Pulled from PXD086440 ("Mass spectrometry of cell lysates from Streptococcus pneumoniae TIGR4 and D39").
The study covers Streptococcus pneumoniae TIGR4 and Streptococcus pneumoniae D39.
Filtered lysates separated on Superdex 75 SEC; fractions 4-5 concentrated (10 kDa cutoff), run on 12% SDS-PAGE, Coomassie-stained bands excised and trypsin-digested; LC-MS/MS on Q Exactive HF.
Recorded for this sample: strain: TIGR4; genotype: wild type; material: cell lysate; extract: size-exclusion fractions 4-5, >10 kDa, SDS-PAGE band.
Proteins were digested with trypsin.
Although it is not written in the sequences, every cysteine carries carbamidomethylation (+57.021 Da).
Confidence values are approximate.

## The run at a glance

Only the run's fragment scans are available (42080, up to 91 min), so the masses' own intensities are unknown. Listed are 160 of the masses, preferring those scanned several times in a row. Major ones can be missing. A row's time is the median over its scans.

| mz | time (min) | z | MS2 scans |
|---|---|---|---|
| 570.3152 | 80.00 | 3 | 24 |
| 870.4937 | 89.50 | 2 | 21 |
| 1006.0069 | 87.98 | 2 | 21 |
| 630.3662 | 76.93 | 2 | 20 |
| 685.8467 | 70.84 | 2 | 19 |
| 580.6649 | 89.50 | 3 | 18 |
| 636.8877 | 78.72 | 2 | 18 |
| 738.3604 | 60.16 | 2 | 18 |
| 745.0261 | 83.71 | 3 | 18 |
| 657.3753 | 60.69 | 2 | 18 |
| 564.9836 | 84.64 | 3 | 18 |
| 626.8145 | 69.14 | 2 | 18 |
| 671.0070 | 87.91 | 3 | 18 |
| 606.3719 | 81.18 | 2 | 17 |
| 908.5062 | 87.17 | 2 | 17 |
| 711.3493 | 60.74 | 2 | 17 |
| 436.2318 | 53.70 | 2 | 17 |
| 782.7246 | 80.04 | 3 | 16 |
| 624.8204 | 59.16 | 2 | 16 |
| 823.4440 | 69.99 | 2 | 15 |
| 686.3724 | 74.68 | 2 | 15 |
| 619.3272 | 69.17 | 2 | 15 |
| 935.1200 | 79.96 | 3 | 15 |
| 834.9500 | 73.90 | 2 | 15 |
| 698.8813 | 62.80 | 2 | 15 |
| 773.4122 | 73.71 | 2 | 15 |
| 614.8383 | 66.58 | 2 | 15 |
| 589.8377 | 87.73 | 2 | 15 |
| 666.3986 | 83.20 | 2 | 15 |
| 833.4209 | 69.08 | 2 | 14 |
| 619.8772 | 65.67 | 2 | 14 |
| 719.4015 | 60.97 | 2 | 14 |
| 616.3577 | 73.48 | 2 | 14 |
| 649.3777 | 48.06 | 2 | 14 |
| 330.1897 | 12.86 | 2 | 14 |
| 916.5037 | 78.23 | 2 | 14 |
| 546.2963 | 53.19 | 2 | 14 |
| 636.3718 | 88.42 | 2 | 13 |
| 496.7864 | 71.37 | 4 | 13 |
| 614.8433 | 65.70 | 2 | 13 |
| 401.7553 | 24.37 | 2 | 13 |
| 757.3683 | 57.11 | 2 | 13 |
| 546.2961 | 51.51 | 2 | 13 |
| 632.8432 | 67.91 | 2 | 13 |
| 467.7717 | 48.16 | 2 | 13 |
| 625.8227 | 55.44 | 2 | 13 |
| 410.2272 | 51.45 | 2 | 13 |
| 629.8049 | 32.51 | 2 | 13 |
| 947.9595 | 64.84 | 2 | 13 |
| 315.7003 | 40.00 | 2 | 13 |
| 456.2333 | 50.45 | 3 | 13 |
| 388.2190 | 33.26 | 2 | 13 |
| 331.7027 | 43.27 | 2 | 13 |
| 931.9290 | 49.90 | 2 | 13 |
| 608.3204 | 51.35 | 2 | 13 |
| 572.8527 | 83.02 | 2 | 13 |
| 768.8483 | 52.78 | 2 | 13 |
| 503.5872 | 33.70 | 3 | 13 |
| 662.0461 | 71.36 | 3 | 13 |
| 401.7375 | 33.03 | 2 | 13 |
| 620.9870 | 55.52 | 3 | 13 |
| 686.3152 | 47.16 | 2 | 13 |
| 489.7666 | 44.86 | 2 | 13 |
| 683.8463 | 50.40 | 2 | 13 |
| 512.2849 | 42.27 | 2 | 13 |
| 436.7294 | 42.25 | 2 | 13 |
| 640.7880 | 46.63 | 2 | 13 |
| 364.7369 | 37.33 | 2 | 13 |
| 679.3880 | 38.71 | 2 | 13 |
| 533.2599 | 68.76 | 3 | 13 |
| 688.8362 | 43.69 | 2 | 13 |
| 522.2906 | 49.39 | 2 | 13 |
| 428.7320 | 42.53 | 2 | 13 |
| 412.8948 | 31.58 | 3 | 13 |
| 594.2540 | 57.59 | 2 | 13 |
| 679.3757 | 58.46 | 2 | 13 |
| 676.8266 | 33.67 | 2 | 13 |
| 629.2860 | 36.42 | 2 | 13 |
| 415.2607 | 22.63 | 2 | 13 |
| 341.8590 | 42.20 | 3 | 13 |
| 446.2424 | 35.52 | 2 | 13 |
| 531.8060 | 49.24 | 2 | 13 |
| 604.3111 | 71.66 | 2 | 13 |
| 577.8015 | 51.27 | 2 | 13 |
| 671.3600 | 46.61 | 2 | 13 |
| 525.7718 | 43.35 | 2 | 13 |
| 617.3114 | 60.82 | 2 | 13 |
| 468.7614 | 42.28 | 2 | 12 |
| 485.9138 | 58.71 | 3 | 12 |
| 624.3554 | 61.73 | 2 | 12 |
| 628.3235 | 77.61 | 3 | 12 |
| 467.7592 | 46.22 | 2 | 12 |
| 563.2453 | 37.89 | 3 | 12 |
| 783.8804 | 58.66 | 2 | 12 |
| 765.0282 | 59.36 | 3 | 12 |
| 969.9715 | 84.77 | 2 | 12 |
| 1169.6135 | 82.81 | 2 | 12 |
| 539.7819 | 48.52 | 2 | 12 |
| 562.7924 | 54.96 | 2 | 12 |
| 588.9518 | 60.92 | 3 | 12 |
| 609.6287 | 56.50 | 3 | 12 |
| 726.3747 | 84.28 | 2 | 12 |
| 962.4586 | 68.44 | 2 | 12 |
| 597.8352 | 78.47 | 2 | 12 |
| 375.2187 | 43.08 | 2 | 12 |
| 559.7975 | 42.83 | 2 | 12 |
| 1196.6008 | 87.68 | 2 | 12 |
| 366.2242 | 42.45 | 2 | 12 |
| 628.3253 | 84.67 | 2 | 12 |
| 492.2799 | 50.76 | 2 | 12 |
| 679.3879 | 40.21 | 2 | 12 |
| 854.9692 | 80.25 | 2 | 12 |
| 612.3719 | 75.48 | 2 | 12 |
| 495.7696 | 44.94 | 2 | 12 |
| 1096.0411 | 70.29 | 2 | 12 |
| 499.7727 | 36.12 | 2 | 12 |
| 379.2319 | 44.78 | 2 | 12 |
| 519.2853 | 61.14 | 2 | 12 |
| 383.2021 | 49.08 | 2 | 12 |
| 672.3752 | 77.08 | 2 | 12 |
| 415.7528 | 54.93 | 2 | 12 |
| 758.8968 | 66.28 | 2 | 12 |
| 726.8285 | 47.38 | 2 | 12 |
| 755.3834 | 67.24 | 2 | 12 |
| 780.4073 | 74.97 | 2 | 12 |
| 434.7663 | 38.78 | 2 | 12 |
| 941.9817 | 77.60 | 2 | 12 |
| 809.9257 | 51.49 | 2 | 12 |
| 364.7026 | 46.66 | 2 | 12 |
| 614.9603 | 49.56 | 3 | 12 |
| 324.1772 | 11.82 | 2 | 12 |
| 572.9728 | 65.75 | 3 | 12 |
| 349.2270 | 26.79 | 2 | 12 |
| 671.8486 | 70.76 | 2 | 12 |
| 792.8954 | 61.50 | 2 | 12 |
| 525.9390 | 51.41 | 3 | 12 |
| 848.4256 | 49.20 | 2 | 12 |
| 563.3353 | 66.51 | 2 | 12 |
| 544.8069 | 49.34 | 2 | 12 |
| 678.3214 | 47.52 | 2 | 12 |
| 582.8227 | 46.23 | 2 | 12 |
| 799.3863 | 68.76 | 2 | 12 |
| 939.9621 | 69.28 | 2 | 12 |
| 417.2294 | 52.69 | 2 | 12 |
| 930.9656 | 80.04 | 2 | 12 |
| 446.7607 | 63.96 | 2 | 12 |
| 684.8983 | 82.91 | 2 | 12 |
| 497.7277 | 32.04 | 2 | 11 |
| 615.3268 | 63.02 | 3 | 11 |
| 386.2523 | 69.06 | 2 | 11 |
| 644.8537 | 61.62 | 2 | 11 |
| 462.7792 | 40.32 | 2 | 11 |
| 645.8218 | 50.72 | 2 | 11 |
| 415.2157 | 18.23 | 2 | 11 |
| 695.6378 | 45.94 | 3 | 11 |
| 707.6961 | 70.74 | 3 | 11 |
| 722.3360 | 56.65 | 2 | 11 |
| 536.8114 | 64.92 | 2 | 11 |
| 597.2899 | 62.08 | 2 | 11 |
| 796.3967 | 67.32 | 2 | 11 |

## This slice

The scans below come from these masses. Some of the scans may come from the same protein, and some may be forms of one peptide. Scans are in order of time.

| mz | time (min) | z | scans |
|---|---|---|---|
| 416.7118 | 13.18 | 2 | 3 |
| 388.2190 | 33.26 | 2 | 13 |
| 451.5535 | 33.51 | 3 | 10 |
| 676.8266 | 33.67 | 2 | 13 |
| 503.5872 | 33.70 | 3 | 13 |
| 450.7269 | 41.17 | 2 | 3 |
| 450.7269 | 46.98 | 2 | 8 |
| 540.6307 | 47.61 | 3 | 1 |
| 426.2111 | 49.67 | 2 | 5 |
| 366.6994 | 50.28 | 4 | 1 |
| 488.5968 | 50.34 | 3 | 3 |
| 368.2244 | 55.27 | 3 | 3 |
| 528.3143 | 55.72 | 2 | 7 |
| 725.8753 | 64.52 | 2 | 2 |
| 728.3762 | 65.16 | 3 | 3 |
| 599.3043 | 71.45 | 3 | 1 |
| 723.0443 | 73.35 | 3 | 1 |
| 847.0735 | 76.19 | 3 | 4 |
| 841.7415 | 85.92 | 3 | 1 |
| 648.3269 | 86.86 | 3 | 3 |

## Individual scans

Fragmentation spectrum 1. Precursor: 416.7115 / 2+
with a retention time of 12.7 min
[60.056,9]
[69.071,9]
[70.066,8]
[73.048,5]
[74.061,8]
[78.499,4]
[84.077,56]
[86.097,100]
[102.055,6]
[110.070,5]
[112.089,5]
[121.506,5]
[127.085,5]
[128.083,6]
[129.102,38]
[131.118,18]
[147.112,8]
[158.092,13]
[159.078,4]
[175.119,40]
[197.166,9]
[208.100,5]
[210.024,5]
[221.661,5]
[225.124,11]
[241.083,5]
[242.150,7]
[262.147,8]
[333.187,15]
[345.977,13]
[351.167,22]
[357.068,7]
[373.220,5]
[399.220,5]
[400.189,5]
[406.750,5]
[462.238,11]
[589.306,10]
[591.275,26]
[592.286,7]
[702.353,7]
Assigned peaks: 86.097 [imm L/I]; 102.055 [imm E]; 112.089 [imm R-NH3]; 158.092 [y1-NH3]; 159.078 [internal-AS]; 175.119 [y1]; 225.124 [b2-NH3]; 242.150 [b2]; 262.147 [y2]; 333.187 [y3]; 351.167 [y6-H2O 2+]; 462.238 [y4]; 591.275 [y5]
Matches:
- IQEEASR (0.99)
From: Probable nitronate monooxygenase (fabK, A0A0H2ZNM6)

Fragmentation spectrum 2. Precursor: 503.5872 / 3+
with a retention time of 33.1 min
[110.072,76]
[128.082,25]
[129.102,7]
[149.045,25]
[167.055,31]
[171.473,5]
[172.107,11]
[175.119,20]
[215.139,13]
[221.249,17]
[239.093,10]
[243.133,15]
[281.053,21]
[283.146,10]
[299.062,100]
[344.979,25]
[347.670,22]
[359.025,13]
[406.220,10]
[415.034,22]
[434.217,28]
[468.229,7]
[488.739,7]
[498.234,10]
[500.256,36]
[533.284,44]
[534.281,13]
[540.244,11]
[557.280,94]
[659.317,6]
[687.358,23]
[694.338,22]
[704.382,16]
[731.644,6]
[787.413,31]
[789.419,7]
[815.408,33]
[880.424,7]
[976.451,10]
Assigned peaks: 110.072 [imm H]; 175.119 [y1]; 347.670 [y6 2+]; 406.220 [a3]; 434.217 [b3]; 468.229 [b8-NH3 2+]; 488.739 [y9 2+]; 500.256 [y4]; 533.284 [b4]; 540.244 [y5-NH3]; 557.280 [y5]; 659.317 [b12-NH3 2+]; 687.358 [b6]; 694.338 [y6]; 815.408 [b7]
Matches:
- RNYVPGQHGPNNR (0.99)
From: Small ribosomal subunit protein uS4 (rpsD, Q04MZ3)

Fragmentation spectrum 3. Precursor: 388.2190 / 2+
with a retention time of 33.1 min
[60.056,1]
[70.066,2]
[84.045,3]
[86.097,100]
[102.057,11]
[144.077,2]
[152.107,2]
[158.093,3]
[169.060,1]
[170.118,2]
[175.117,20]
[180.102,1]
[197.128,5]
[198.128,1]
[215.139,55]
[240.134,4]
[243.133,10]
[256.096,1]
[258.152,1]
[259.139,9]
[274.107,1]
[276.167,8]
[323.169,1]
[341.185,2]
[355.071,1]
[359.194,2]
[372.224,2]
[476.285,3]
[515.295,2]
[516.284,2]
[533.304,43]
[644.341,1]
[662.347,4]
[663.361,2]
Assigned peaks: 84.045 [imm E-H2O]; 86.097 [imm L/I]; 158.093 [y1-NH3]; 175.117 [y1]; 215.139 [a2]; 243.133 [b2]; 259.139 [y2-NH3]; 276.167 [y2]; 359.194 [internal-GSLT]; 372.224 [y3-NH3]; 476.285 [y4]; 515.295 [y5-H2O]; 533.304 [y5]; 644.341 [y6-H2O]; 662.347 [y6]
Matches:
- LEGSLTR (0.99)
From: Small ribosomal subunit protein uS4 (rpsD, Q04MZ3)

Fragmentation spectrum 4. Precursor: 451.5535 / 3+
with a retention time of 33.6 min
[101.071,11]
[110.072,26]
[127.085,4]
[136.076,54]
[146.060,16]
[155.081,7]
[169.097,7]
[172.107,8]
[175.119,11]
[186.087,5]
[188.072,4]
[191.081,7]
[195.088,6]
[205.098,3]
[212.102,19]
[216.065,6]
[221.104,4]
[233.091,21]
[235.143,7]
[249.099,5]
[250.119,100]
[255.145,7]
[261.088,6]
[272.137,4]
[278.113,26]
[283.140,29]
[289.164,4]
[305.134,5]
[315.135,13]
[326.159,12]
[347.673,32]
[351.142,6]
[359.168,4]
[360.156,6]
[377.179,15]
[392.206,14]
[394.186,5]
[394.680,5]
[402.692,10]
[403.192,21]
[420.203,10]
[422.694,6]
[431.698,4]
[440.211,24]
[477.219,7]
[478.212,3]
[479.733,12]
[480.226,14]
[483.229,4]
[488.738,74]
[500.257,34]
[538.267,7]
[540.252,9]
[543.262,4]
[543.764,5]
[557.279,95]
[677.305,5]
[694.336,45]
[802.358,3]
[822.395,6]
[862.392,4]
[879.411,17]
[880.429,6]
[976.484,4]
Against scan 2, this peptide measures about 156.10 Da lighter. Shared peaks include scan 2's y1, y4, y5, y6, y6 2+ and y9 2+. Moved by the same mass: scan 2's b3 to 278.113 (b2 here), b4 to 377.179 (b3 here).
Assigned peaks: 101.071 [imm Q]; 110.072 [imm H]; 127.085 [internal-PG-CO]; 136.076 [imm Y]; 155.081 [internal-PG]; 175.119 [y1]; 186.087 [internal-GQ]; 195.088 [internal-HG]; 212.102 [internal-PN]; 250.119 [a2]; 261.088 [b2-NH3]; 272.137 [y2-NH3]; 278.113 [b2]; 283.140 [internal-PGQ]; 289.164 [y2]; 326.159 [y9 3+]; 347.673 [y6 2+]; 359.168 [b3-H2O]; 360.156 [b3-NH3]; 377.179 [b3]; 403.192 [y7-NH3 2+]; 431.698 [y8-NH3 2+]; 440.211 [y8 2+]; 477.219 [internal-PGQHG]; 480.226 [y9-NH3 2+]; 483.229 [y4-NH3]; 488.738 [y9 2+]; 500.257 [y4]; 538.267 [y10 2+]; 540.252 [y5-NH3]; 557.279 [y5]; 677.305 [y6-NH3]; 694.336 [y6]; 822.395 [y7]; 862.392 [y8-NH3]; 879.411 [y8]
Matches:
- NYVPGQHGPNNR (0.99)
From: Small ribosomal subunit protein uS4 (rpsD, Q04MZ3)

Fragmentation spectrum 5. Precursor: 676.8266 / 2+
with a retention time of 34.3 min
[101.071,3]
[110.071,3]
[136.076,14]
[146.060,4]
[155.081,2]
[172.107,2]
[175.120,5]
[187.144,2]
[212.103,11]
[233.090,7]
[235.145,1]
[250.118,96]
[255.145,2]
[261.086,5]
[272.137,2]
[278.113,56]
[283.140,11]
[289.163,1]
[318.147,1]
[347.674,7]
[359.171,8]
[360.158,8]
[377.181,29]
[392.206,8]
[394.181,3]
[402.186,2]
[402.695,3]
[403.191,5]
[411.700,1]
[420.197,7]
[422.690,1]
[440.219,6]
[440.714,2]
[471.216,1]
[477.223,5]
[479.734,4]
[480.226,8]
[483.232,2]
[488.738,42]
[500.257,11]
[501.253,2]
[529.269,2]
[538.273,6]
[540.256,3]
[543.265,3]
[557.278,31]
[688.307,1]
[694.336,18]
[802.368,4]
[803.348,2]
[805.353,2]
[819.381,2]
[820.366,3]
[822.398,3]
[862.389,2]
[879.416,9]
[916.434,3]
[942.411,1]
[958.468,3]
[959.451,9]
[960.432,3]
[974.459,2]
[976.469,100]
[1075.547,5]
The same neutral mass as scan 4, at another charge. Shared peaks include that scan's y4, y5, y6, y6 2+, y7, y8, y9 2+ and y10 2+.
Assigned peaks: 101.071 [imm Q]; 110.071 [imm H]; 136.076 [imm Y]; 155.081 [internal-PG]; 175.120 [y1]; 212.103 [internal-PN]; 250.118 [a2]; 261.086 [b2-NH3]; 272.137 [y2-NH3]; 278.113 [b2]; 283.140 [internal-PGQ]; 289.163 [y2]; 347.674 [y6 2+]; 359.171 [b3-H2O]; 360.158 [b3-NH3]; 377.181 [b3]; 403.191 [y7-NH3 2+]; 411.700 [y7 2+]; 420.197 [internal-PGQH]; 477.223 [internal-PGQHG]; 480.226 [y9-NH3 2+]; 483.232 [y4-NH3]; 488.738 [y9 2+]; 500.257 [y4]; 538.273 [y10 2+]; 540.256 [y5-NH3]; 557.278 [y5]; 694.336 [y6]; 822.398 [y7]; 862.389 [y8-NH3]; 879.416 [y8]; 959.451 [y9-NH3]; 976.469 [y9]; 1075.547 [y10]
Matches:
- NYVPGQHGPNNR (0.99)
From: Small ribosomal subunit protein uS4 (rpsD, Q04MZ3)

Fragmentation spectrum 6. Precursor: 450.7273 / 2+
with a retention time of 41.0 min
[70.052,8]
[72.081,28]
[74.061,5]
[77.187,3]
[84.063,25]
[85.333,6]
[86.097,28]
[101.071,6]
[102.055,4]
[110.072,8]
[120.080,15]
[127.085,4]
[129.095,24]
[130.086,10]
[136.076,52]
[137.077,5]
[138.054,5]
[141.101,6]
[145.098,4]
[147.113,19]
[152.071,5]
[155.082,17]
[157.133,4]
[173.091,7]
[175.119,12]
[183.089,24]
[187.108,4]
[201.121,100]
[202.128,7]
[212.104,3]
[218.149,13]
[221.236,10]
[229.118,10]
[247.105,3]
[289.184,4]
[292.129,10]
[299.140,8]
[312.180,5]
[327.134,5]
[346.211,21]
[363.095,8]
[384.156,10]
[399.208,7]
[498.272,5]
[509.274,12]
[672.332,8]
Assigned peaks: 86.097 [imm L/I]; 130.086 [y1-NH3]; 136.076 [imm Y]; 137.077 [imm Y 13C]; 147.113 [y1]; 201.121 [a2]; 218.149 [y2]; 229.118 [b2]; 289.184 [y3]; 292.129 [internal-YGA]; 299.140 [internal-YY-CO]; 327.134 [internal-YY]; 346.211 [y4]; 384.156 [internal-YYG]; 509.274 [y5]; 672.332 [y6]
Matches:
- DLYYGAAK (0.99)
From: Probable nitronate monooxygenase (fabK, A0A0H2ZNM6)

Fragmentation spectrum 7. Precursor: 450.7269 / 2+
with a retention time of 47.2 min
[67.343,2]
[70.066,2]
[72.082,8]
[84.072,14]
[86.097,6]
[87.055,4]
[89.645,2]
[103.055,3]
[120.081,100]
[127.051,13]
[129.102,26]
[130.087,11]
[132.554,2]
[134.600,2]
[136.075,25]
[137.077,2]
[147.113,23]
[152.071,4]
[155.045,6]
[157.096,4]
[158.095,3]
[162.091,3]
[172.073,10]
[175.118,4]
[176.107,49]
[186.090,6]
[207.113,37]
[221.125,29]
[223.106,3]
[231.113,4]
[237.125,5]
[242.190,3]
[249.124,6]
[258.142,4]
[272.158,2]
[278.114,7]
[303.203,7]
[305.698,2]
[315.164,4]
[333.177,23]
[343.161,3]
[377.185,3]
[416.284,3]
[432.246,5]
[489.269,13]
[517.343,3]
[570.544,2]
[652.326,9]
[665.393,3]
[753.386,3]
Assigned peaks: 72.082 [imm V]; 120.081 [imm F]; 129.102 [y1-H2O]; 130.087 [y1-NH3]; 136.075 [imm Y]; 137.077 [imm Y 13C]; 147.113 [y1]; 157.096 [internal-GV]; 221.125 [a2]; 231.113 [b2-H2O]; 249.124 [b2]; 258.142 [y2-H2O]; 315.164 [y3-H2O]; 333.177 [y3]; 343.161 [internal-GVGE]; 377.185 [y7 2+]; 432.246 [y4]; 489.269 [y5]; 652.326 [y6]; 753.386 [y7]
Matches:
- FTYGVGEK (0.99)
From: Small ribosomal subunit protein uS4 (rpsD, Q04MZ3)

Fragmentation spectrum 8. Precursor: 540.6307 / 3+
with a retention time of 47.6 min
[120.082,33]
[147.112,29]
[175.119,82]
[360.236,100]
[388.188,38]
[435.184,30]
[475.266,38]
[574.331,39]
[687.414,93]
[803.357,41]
Assigned peaks: 120.082 [imm F]; 175.119 [y1]; 360.236 [y3]; 475.266 [y4]; 574.331 [y5]; 687.414 [y6]; 803.357 [b7-NH3]
Matches:
- QFVNHGHILVDGKR (0.90)
From: Small ribosomal subunit protein uS4 (rpsD, Q04MZ3)

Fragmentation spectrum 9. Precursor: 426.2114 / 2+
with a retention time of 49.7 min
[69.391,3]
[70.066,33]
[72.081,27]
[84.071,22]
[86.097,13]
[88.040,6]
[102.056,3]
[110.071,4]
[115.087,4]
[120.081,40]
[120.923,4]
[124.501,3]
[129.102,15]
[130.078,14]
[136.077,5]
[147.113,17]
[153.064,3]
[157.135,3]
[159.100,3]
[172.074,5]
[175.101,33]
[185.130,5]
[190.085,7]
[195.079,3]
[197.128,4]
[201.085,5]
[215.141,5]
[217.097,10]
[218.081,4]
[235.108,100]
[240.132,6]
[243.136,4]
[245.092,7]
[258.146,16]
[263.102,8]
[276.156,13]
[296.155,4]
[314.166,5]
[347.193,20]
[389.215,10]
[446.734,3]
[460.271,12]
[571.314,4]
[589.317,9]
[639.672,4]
Assigned peaks: 86.097 [imm L/I]; 88.040 [a1]; 102.056 [imm E]; 120.081 [imm F]; 129.102 [y1-H2O]; 147.113 [y1]; 201.085 [internal-AE]; 235.108 [a2]; 243.136 [internal-EL]; 245.092 [b2-H2O]; 258.146 [y2-H2O]; 263.102 [b2]; 276.156 [y2]; 347.193 [y3]; 460.271 [y4]; 571.314 [y5-H2O]; 589.317 [y5]
Matches:
- DFELAEK (0.99)
From: Probable nitronate monooxygenase (fabK, A0A0H2ZNM6)

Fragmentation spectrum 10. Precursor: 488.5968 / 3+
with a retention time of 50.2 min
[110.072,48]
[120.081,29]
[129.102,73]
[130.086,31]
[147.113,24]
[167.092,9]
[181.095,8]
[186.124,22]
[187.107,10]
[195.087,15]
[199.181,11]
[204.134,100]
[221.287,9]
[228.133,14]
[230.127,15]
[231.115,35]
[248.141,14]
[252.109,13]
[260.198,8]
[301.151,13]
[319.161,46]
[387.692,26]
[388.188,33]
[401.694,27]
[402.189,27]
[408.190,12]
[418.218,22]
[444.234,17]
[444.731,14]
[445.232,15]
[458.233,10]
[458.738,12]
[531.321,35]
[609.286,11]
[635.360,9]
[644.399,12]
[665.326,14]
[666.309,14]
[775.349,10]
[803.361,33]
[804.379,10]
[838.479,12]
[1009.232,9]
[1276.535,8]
Assigned peaks: 110.072 [imm H]; 120.081 [imm F]; 129.102 [y1-H2O]; 130.086 [y1-NH3]; 147.113 [y1]; 167.092 [internal-HG-CO]; 186.124 [y2-H2O]; 187.107 [y2-NH3]; 195.087 [internal-HG]; 204.134 [y2]; 248.141 [a2]; 252.109 [internal-NH]; 301.151 [y3-H2O]; 319.161 [y3]; 401.694 [b7-H2O 2+]; 445.232 [internal-HGHI]; 458.233 [b8-H2O 2+]; 644.399 [y6]; 803.361 [b7-NH3]; 838.479 [y8]
Matches:
- QFVNHGHILVDGK (0.99)
From: Small ribosomal subunit protein uS4 (rpsD, Q04MZ3)

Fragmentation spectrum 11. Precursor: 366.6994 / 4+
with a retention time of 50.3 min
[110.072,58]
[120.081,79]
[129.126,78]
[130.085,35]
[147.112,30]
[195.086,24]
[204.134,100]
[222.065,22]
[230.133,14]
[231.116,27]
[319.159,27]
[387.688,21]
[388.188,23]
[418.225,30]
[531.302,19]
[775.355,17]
Same neutral mass as scan 10, at another charge and at about the same time. Shared peaks include that scan's y1, y2 and y3.
Assigned peaks: 110.072 [imm H]; 120.081 [imm F]; 130.085 [y1-NH3]; 147.112 [y1]; 195.086 [internal-HG]; 204.134 [y2]; 319.159 [y3]; 418.225 [y4]
Matches:
- QFVNHGHILVDGK (0.90)
From: Small ribosomal subunit protein uS4 (rpsD, Q04MZ3)

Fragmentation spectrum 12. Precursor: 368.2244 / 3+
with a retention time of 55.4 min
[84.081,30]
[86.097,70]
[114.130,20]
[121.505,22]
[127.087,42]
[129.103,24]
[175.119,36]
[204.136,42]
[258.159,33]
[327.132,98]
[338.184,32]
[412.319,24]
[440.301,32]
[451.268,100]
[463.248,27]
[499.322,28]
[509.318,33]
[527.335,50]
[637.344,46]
Assigned peaks: 84.081 [imm K-NH3]; 86.097 [imm L/I]; 127.087 [b2-NH3 2+]; 129.103 [y1-H2O]; 204.136 [y2]; 440.301 [b4]; 463.248 [y5]; 509.318 [b5-H2O]; 527.335 [b5]
Matches:
- RLGLSLTGTGK (0.90)
From: Small ribosomal subunit protein uS4 (rpsD, Q04MZ3)

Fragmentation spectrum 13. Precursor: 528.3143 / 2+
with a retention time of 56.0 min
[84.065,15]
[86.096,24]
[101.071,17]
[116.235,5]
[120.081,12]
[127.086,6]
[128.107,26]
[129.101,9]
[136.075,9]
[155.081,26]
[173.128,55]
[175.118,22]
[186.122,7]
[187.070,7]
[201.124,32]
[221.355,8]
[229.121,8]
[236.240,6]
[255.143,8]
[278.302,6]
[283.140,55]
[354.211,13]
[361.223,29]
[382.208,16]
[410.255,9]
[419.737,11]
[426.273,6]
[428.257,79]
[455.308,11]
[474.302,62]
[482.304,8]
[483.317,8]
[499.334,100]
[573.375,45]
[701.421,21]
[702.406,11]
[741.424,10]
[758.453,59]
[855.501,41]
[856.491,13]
Assigned peaks: 86.096 [imm L/I]; 101.071 [imm Q]; 127.086 [internal-PG-CO]; 155.081 [internal-PG]; 173.128 [a2]; 175.118 [y1]; 201.124 [b2]; 283.140 [internal-PGQ]; 361.223 [y3]; 382.208 [internal-PGQV]; 419.737 [y8-NH3 2+]; 428.257 [y8 2+]; 474.302 [y4]; 573.375 [y5]; 701.421 [y6]; 741.424 [y7-NH3]; 758.453 [y7]; 855.501 [y8]
Matches:
- VTPGQVISVR (0.99)
From: Small ribosomal subunit protein uS4 (rpsD, Q04MZ3)

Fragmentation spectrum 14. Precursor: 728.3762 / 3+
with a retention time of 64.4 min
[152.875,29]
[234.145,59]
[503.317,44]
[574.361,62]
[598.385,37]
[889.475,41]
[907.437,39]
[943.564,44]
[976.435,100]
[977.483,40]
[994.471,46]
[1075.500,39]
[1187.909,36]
Assigned peaks: 234.145 [y2]; 503.317 [y5]; 574.361 [y6]; 907.437 [b10]; 943.564 [y10]; 976.435 [b11-H2O]; 994.471 [b11]; 1075.500 [b12-H2O]
Matches:
- AVVHGDVDGGSVM[Oxidation]AGQIAGLVSK (0.90)
From: a variant or close relative of Probable nitronate monooxygenase (fabK, A0A0H2ZNM6)

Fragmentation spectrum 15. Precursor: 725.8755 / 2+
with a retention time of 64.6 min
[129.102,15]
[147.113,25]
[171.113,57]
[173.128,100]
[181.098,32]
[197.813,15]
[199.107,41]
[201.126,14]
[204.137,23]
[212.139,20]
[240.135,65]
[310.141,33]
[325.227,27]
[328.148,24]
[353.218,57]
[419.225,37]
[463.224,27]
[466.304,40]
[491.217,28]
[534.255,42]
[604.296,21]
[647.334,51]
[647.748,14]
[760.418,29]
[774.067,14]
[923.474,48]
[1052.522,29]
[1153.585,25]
Assigned peaks: 129.102 [y1-H2O]; 147.113 [y1]; 171.113 [internal-PT-CO]; 173.128 [a2]; 181.098 [internal-PT-H2O]; 199.107 [internal-PT]; 201.126 [b2]; 204.137 [y2]; 310.141 [internal-PTE-H2O]; 328.148 [internal-PTE]; 419.225 [y4]; 491.217 [internal-PTEY]; 534.255 [y5]; 604.296 [internal-PTEYL]; 647.334 [y6]; 760.418 [y7]; 923.474 [y8]; 1052.522 [y9]; 1153.585 [y10]
Matches:
- SIPTEYLIDSQGK (0.99)
From: Thioredoxin family protein (SPD_0886, A0A0H2ZRJ5)

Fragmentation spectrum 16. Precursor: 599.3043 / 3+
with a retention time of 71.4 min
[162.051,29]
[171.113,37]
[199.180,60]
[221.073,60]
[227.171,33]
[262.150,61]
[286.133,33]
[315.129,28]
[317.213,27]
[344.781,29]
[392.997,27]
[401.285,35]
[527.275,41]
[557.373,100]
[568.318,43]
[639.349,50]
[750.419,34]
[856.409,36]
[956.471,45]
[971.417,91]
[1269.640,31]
Assigned peaks: 171.113 [b2]; 315.129 [internal-GADA]; 317.213 [y3]; 527.275 [b6]; 568.318 [y6]; 639.349 [y7]; 956.471 [y10]; 1269.640 [y13]
Matches:
- IGADAVIAEGMEAGGHIGK (0.90)
From: Probable nitronate monooxygenase (fabK, A0A0H2ZNM6)

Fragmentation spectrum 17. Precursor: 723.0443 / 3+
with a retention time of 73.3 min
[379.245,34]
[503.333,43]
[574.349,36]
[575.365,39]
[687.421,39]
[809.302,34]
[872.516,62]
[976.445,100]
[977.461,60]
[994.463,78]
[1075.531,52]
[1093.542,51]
Assigned peaks: 574.349 [y6]; 872.516 [y9]; 976.445 [b11-H2O]; 994.463 [b11]; 1075.531 [b12-H2O]; 1093.542 [b12]
Matches:
- AVVHGDVDGGSVMAGQIAGLVSK (0.60)
From: a variant or close relative of Probable nitronate monooxygenase (fabK, A0A0H2ZNM6), if the peptide is right

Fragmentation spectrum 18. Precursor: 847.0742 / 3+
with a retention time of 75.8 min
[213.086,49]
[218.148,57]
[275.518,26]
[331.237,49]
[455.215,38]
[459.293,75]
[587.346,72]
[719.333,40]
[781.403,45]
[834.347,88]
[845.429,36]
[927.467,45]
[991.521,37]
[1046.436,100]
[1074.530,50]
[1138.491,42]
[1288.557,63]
Assigned peaks: 213.086 [internal-DP]; 218.148 [y2]; 331.237 [y3]; 459.293 [y5]; 587.346 [y7]; 719.333 [b6]; 834.347 [b7]; 845.429 [y9-NH3]; 1046.436 [b9]; 1288.557 [b11]
Matches:
- DAFKQEDPDLEIFEQM[Oxidation]GAGALAK (0.90)
From: Probable nitronate monooxygenase (fabK, A0A0H2ZNM6)

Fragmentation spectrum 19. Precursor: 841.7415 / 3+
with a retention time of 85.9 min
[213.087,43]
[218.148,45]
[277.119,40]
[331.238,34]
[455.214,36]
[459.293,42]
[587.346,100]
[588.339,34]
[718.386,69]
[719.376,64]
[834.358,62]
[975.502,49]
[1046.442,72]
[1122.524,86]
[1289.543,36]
Against scan 18, the neutral mass is about 16.00 Da lighter. Shared peaks include scan 18's b7, b9, y2, y3, y5 and y7.
Assigned peaks: 213.087 [internal-DP]; 218.148 [y2]; 277.119 [internal-FE]; 331.238 [y3]; 455.214 [internal-PDLE]; 459.293 [y5]; 587.346 [y7]; 718.386 [y8]; 834.358 [b7]; 975.502 [y10]; 1046.442 [b9]
Matches:
- DAFKQEDPDLEIFEQMGAGALAK (0.90)
From: Probable nitronate monooxygenase (fabK, A0A0H2ZNM6)

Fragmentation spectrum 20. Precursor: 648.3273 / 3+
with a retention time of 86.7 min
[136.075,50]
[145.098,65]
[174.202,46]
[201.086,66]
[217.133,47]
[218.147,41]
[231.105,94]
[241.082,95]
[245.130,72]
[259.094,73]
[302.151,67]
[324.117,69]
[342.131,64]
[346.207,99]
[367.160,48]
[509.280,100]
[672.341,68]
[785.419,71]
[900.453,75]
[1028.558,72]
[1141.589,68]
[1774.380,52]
Relative to scan 6, this peptide measures about 1042.52 Da heavier. The peaks in common include scan 6's y2, y4, y5 and y6.
Assigned peaks: 136.075 [imm Y]; 145.098 [y3 2+]; 201.086 [internal-AE]; 218.147 [y2]; 241.082 [b2-H2O]; 259.094 [b2]; 342.131 [b3-H2O]; 346.207 [y4]; 509.280 [y5]; 672.341 [y6]; 785.419 [y7]; 900.453 [y8]; 1028.558 [y9]
Matches:
- EETAEEILKDLYYGAAK (0.99)
From: Probable nitronate monooxygenase (fabK, A0A0H2ZNM6)

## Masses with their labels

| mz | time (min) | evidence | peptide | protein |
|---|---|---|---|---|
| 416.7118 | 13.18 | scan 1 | IQEEASR | fabK |
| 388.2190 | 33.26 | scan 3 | LEGSLTR | rpsD |
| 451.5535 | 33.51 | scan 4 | NYVPGQHGPNNR | rpsD |
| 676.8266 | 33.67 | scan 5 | NYVPGQHGPNNR | rpsD |
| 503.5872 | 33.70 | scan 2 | RNYVPGQHGPNNR | rpsD |
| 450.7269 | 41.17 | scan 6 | DLYYGAAK | fabK |
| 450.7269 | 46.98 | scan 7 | FTYGVGEK | rpsD |
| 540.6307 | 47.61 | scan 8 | QFVNHGHILVDGKR | rpsD |
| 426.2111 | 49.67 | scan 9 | DFELAEK | fabK |
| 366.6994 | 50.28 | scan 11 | QFVNHGHILVDGK | rpsD |
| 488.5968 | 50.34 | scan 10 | QFVNHGHILVDGK | rpsD |
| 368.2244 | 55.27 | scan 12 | RLGLSLTGTGK | rpsD |
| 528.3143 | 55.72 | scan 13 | VTPGQVISVR | rpsD |
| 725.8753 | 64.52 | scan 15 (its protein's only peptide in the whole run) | SIPTEYLIDSQGK | Thioredoxin family protein (A0A0H2ZRJ5) (rests on one peptide) |
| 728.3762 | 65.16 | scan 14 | AVVHGDVDGGSVM[Oxidation]AGQIAGLVSK | a variant or close relative of fabK |
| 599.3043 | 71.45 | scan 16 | IGADAVIAEGMEAGGHIGK | fabK |
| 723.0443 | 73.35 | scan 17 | AVVHGDVDGGSVMAGQIAGLVSK (uncertain) | a variant or close relative of fabK, if the peptide is right |
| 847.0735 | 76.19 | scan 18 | DAFKQEDPDLEIFEQM[Oxidation]GAGALAK | fabK |
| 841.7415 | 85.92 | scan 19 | DAFKQEDPDLEIFEQMGAGALAK | fabK |
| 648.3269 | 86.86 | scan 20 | EETAEEILKDLYYGAAK | fabK |

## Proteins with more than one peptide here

- Scans 1, 6, 9, 14, 16, 18, 19 and 20: 7 peptides of Probable nitronate monooxygenase (fabK, A0A0H2ZNM6) or of its close relatives. Scan 17 may belong here too.
- Scans 2, 3, 4, 5, 7, 8, 10, 11, 12 and 13: 8 peptides of Small ribosomal subunit protein uS4 (rpsD, Q04MZ3). These scans cover residues 14-24, 29-41, 59-66, 113-126, 134-143 and 173-179 of its 203 residues.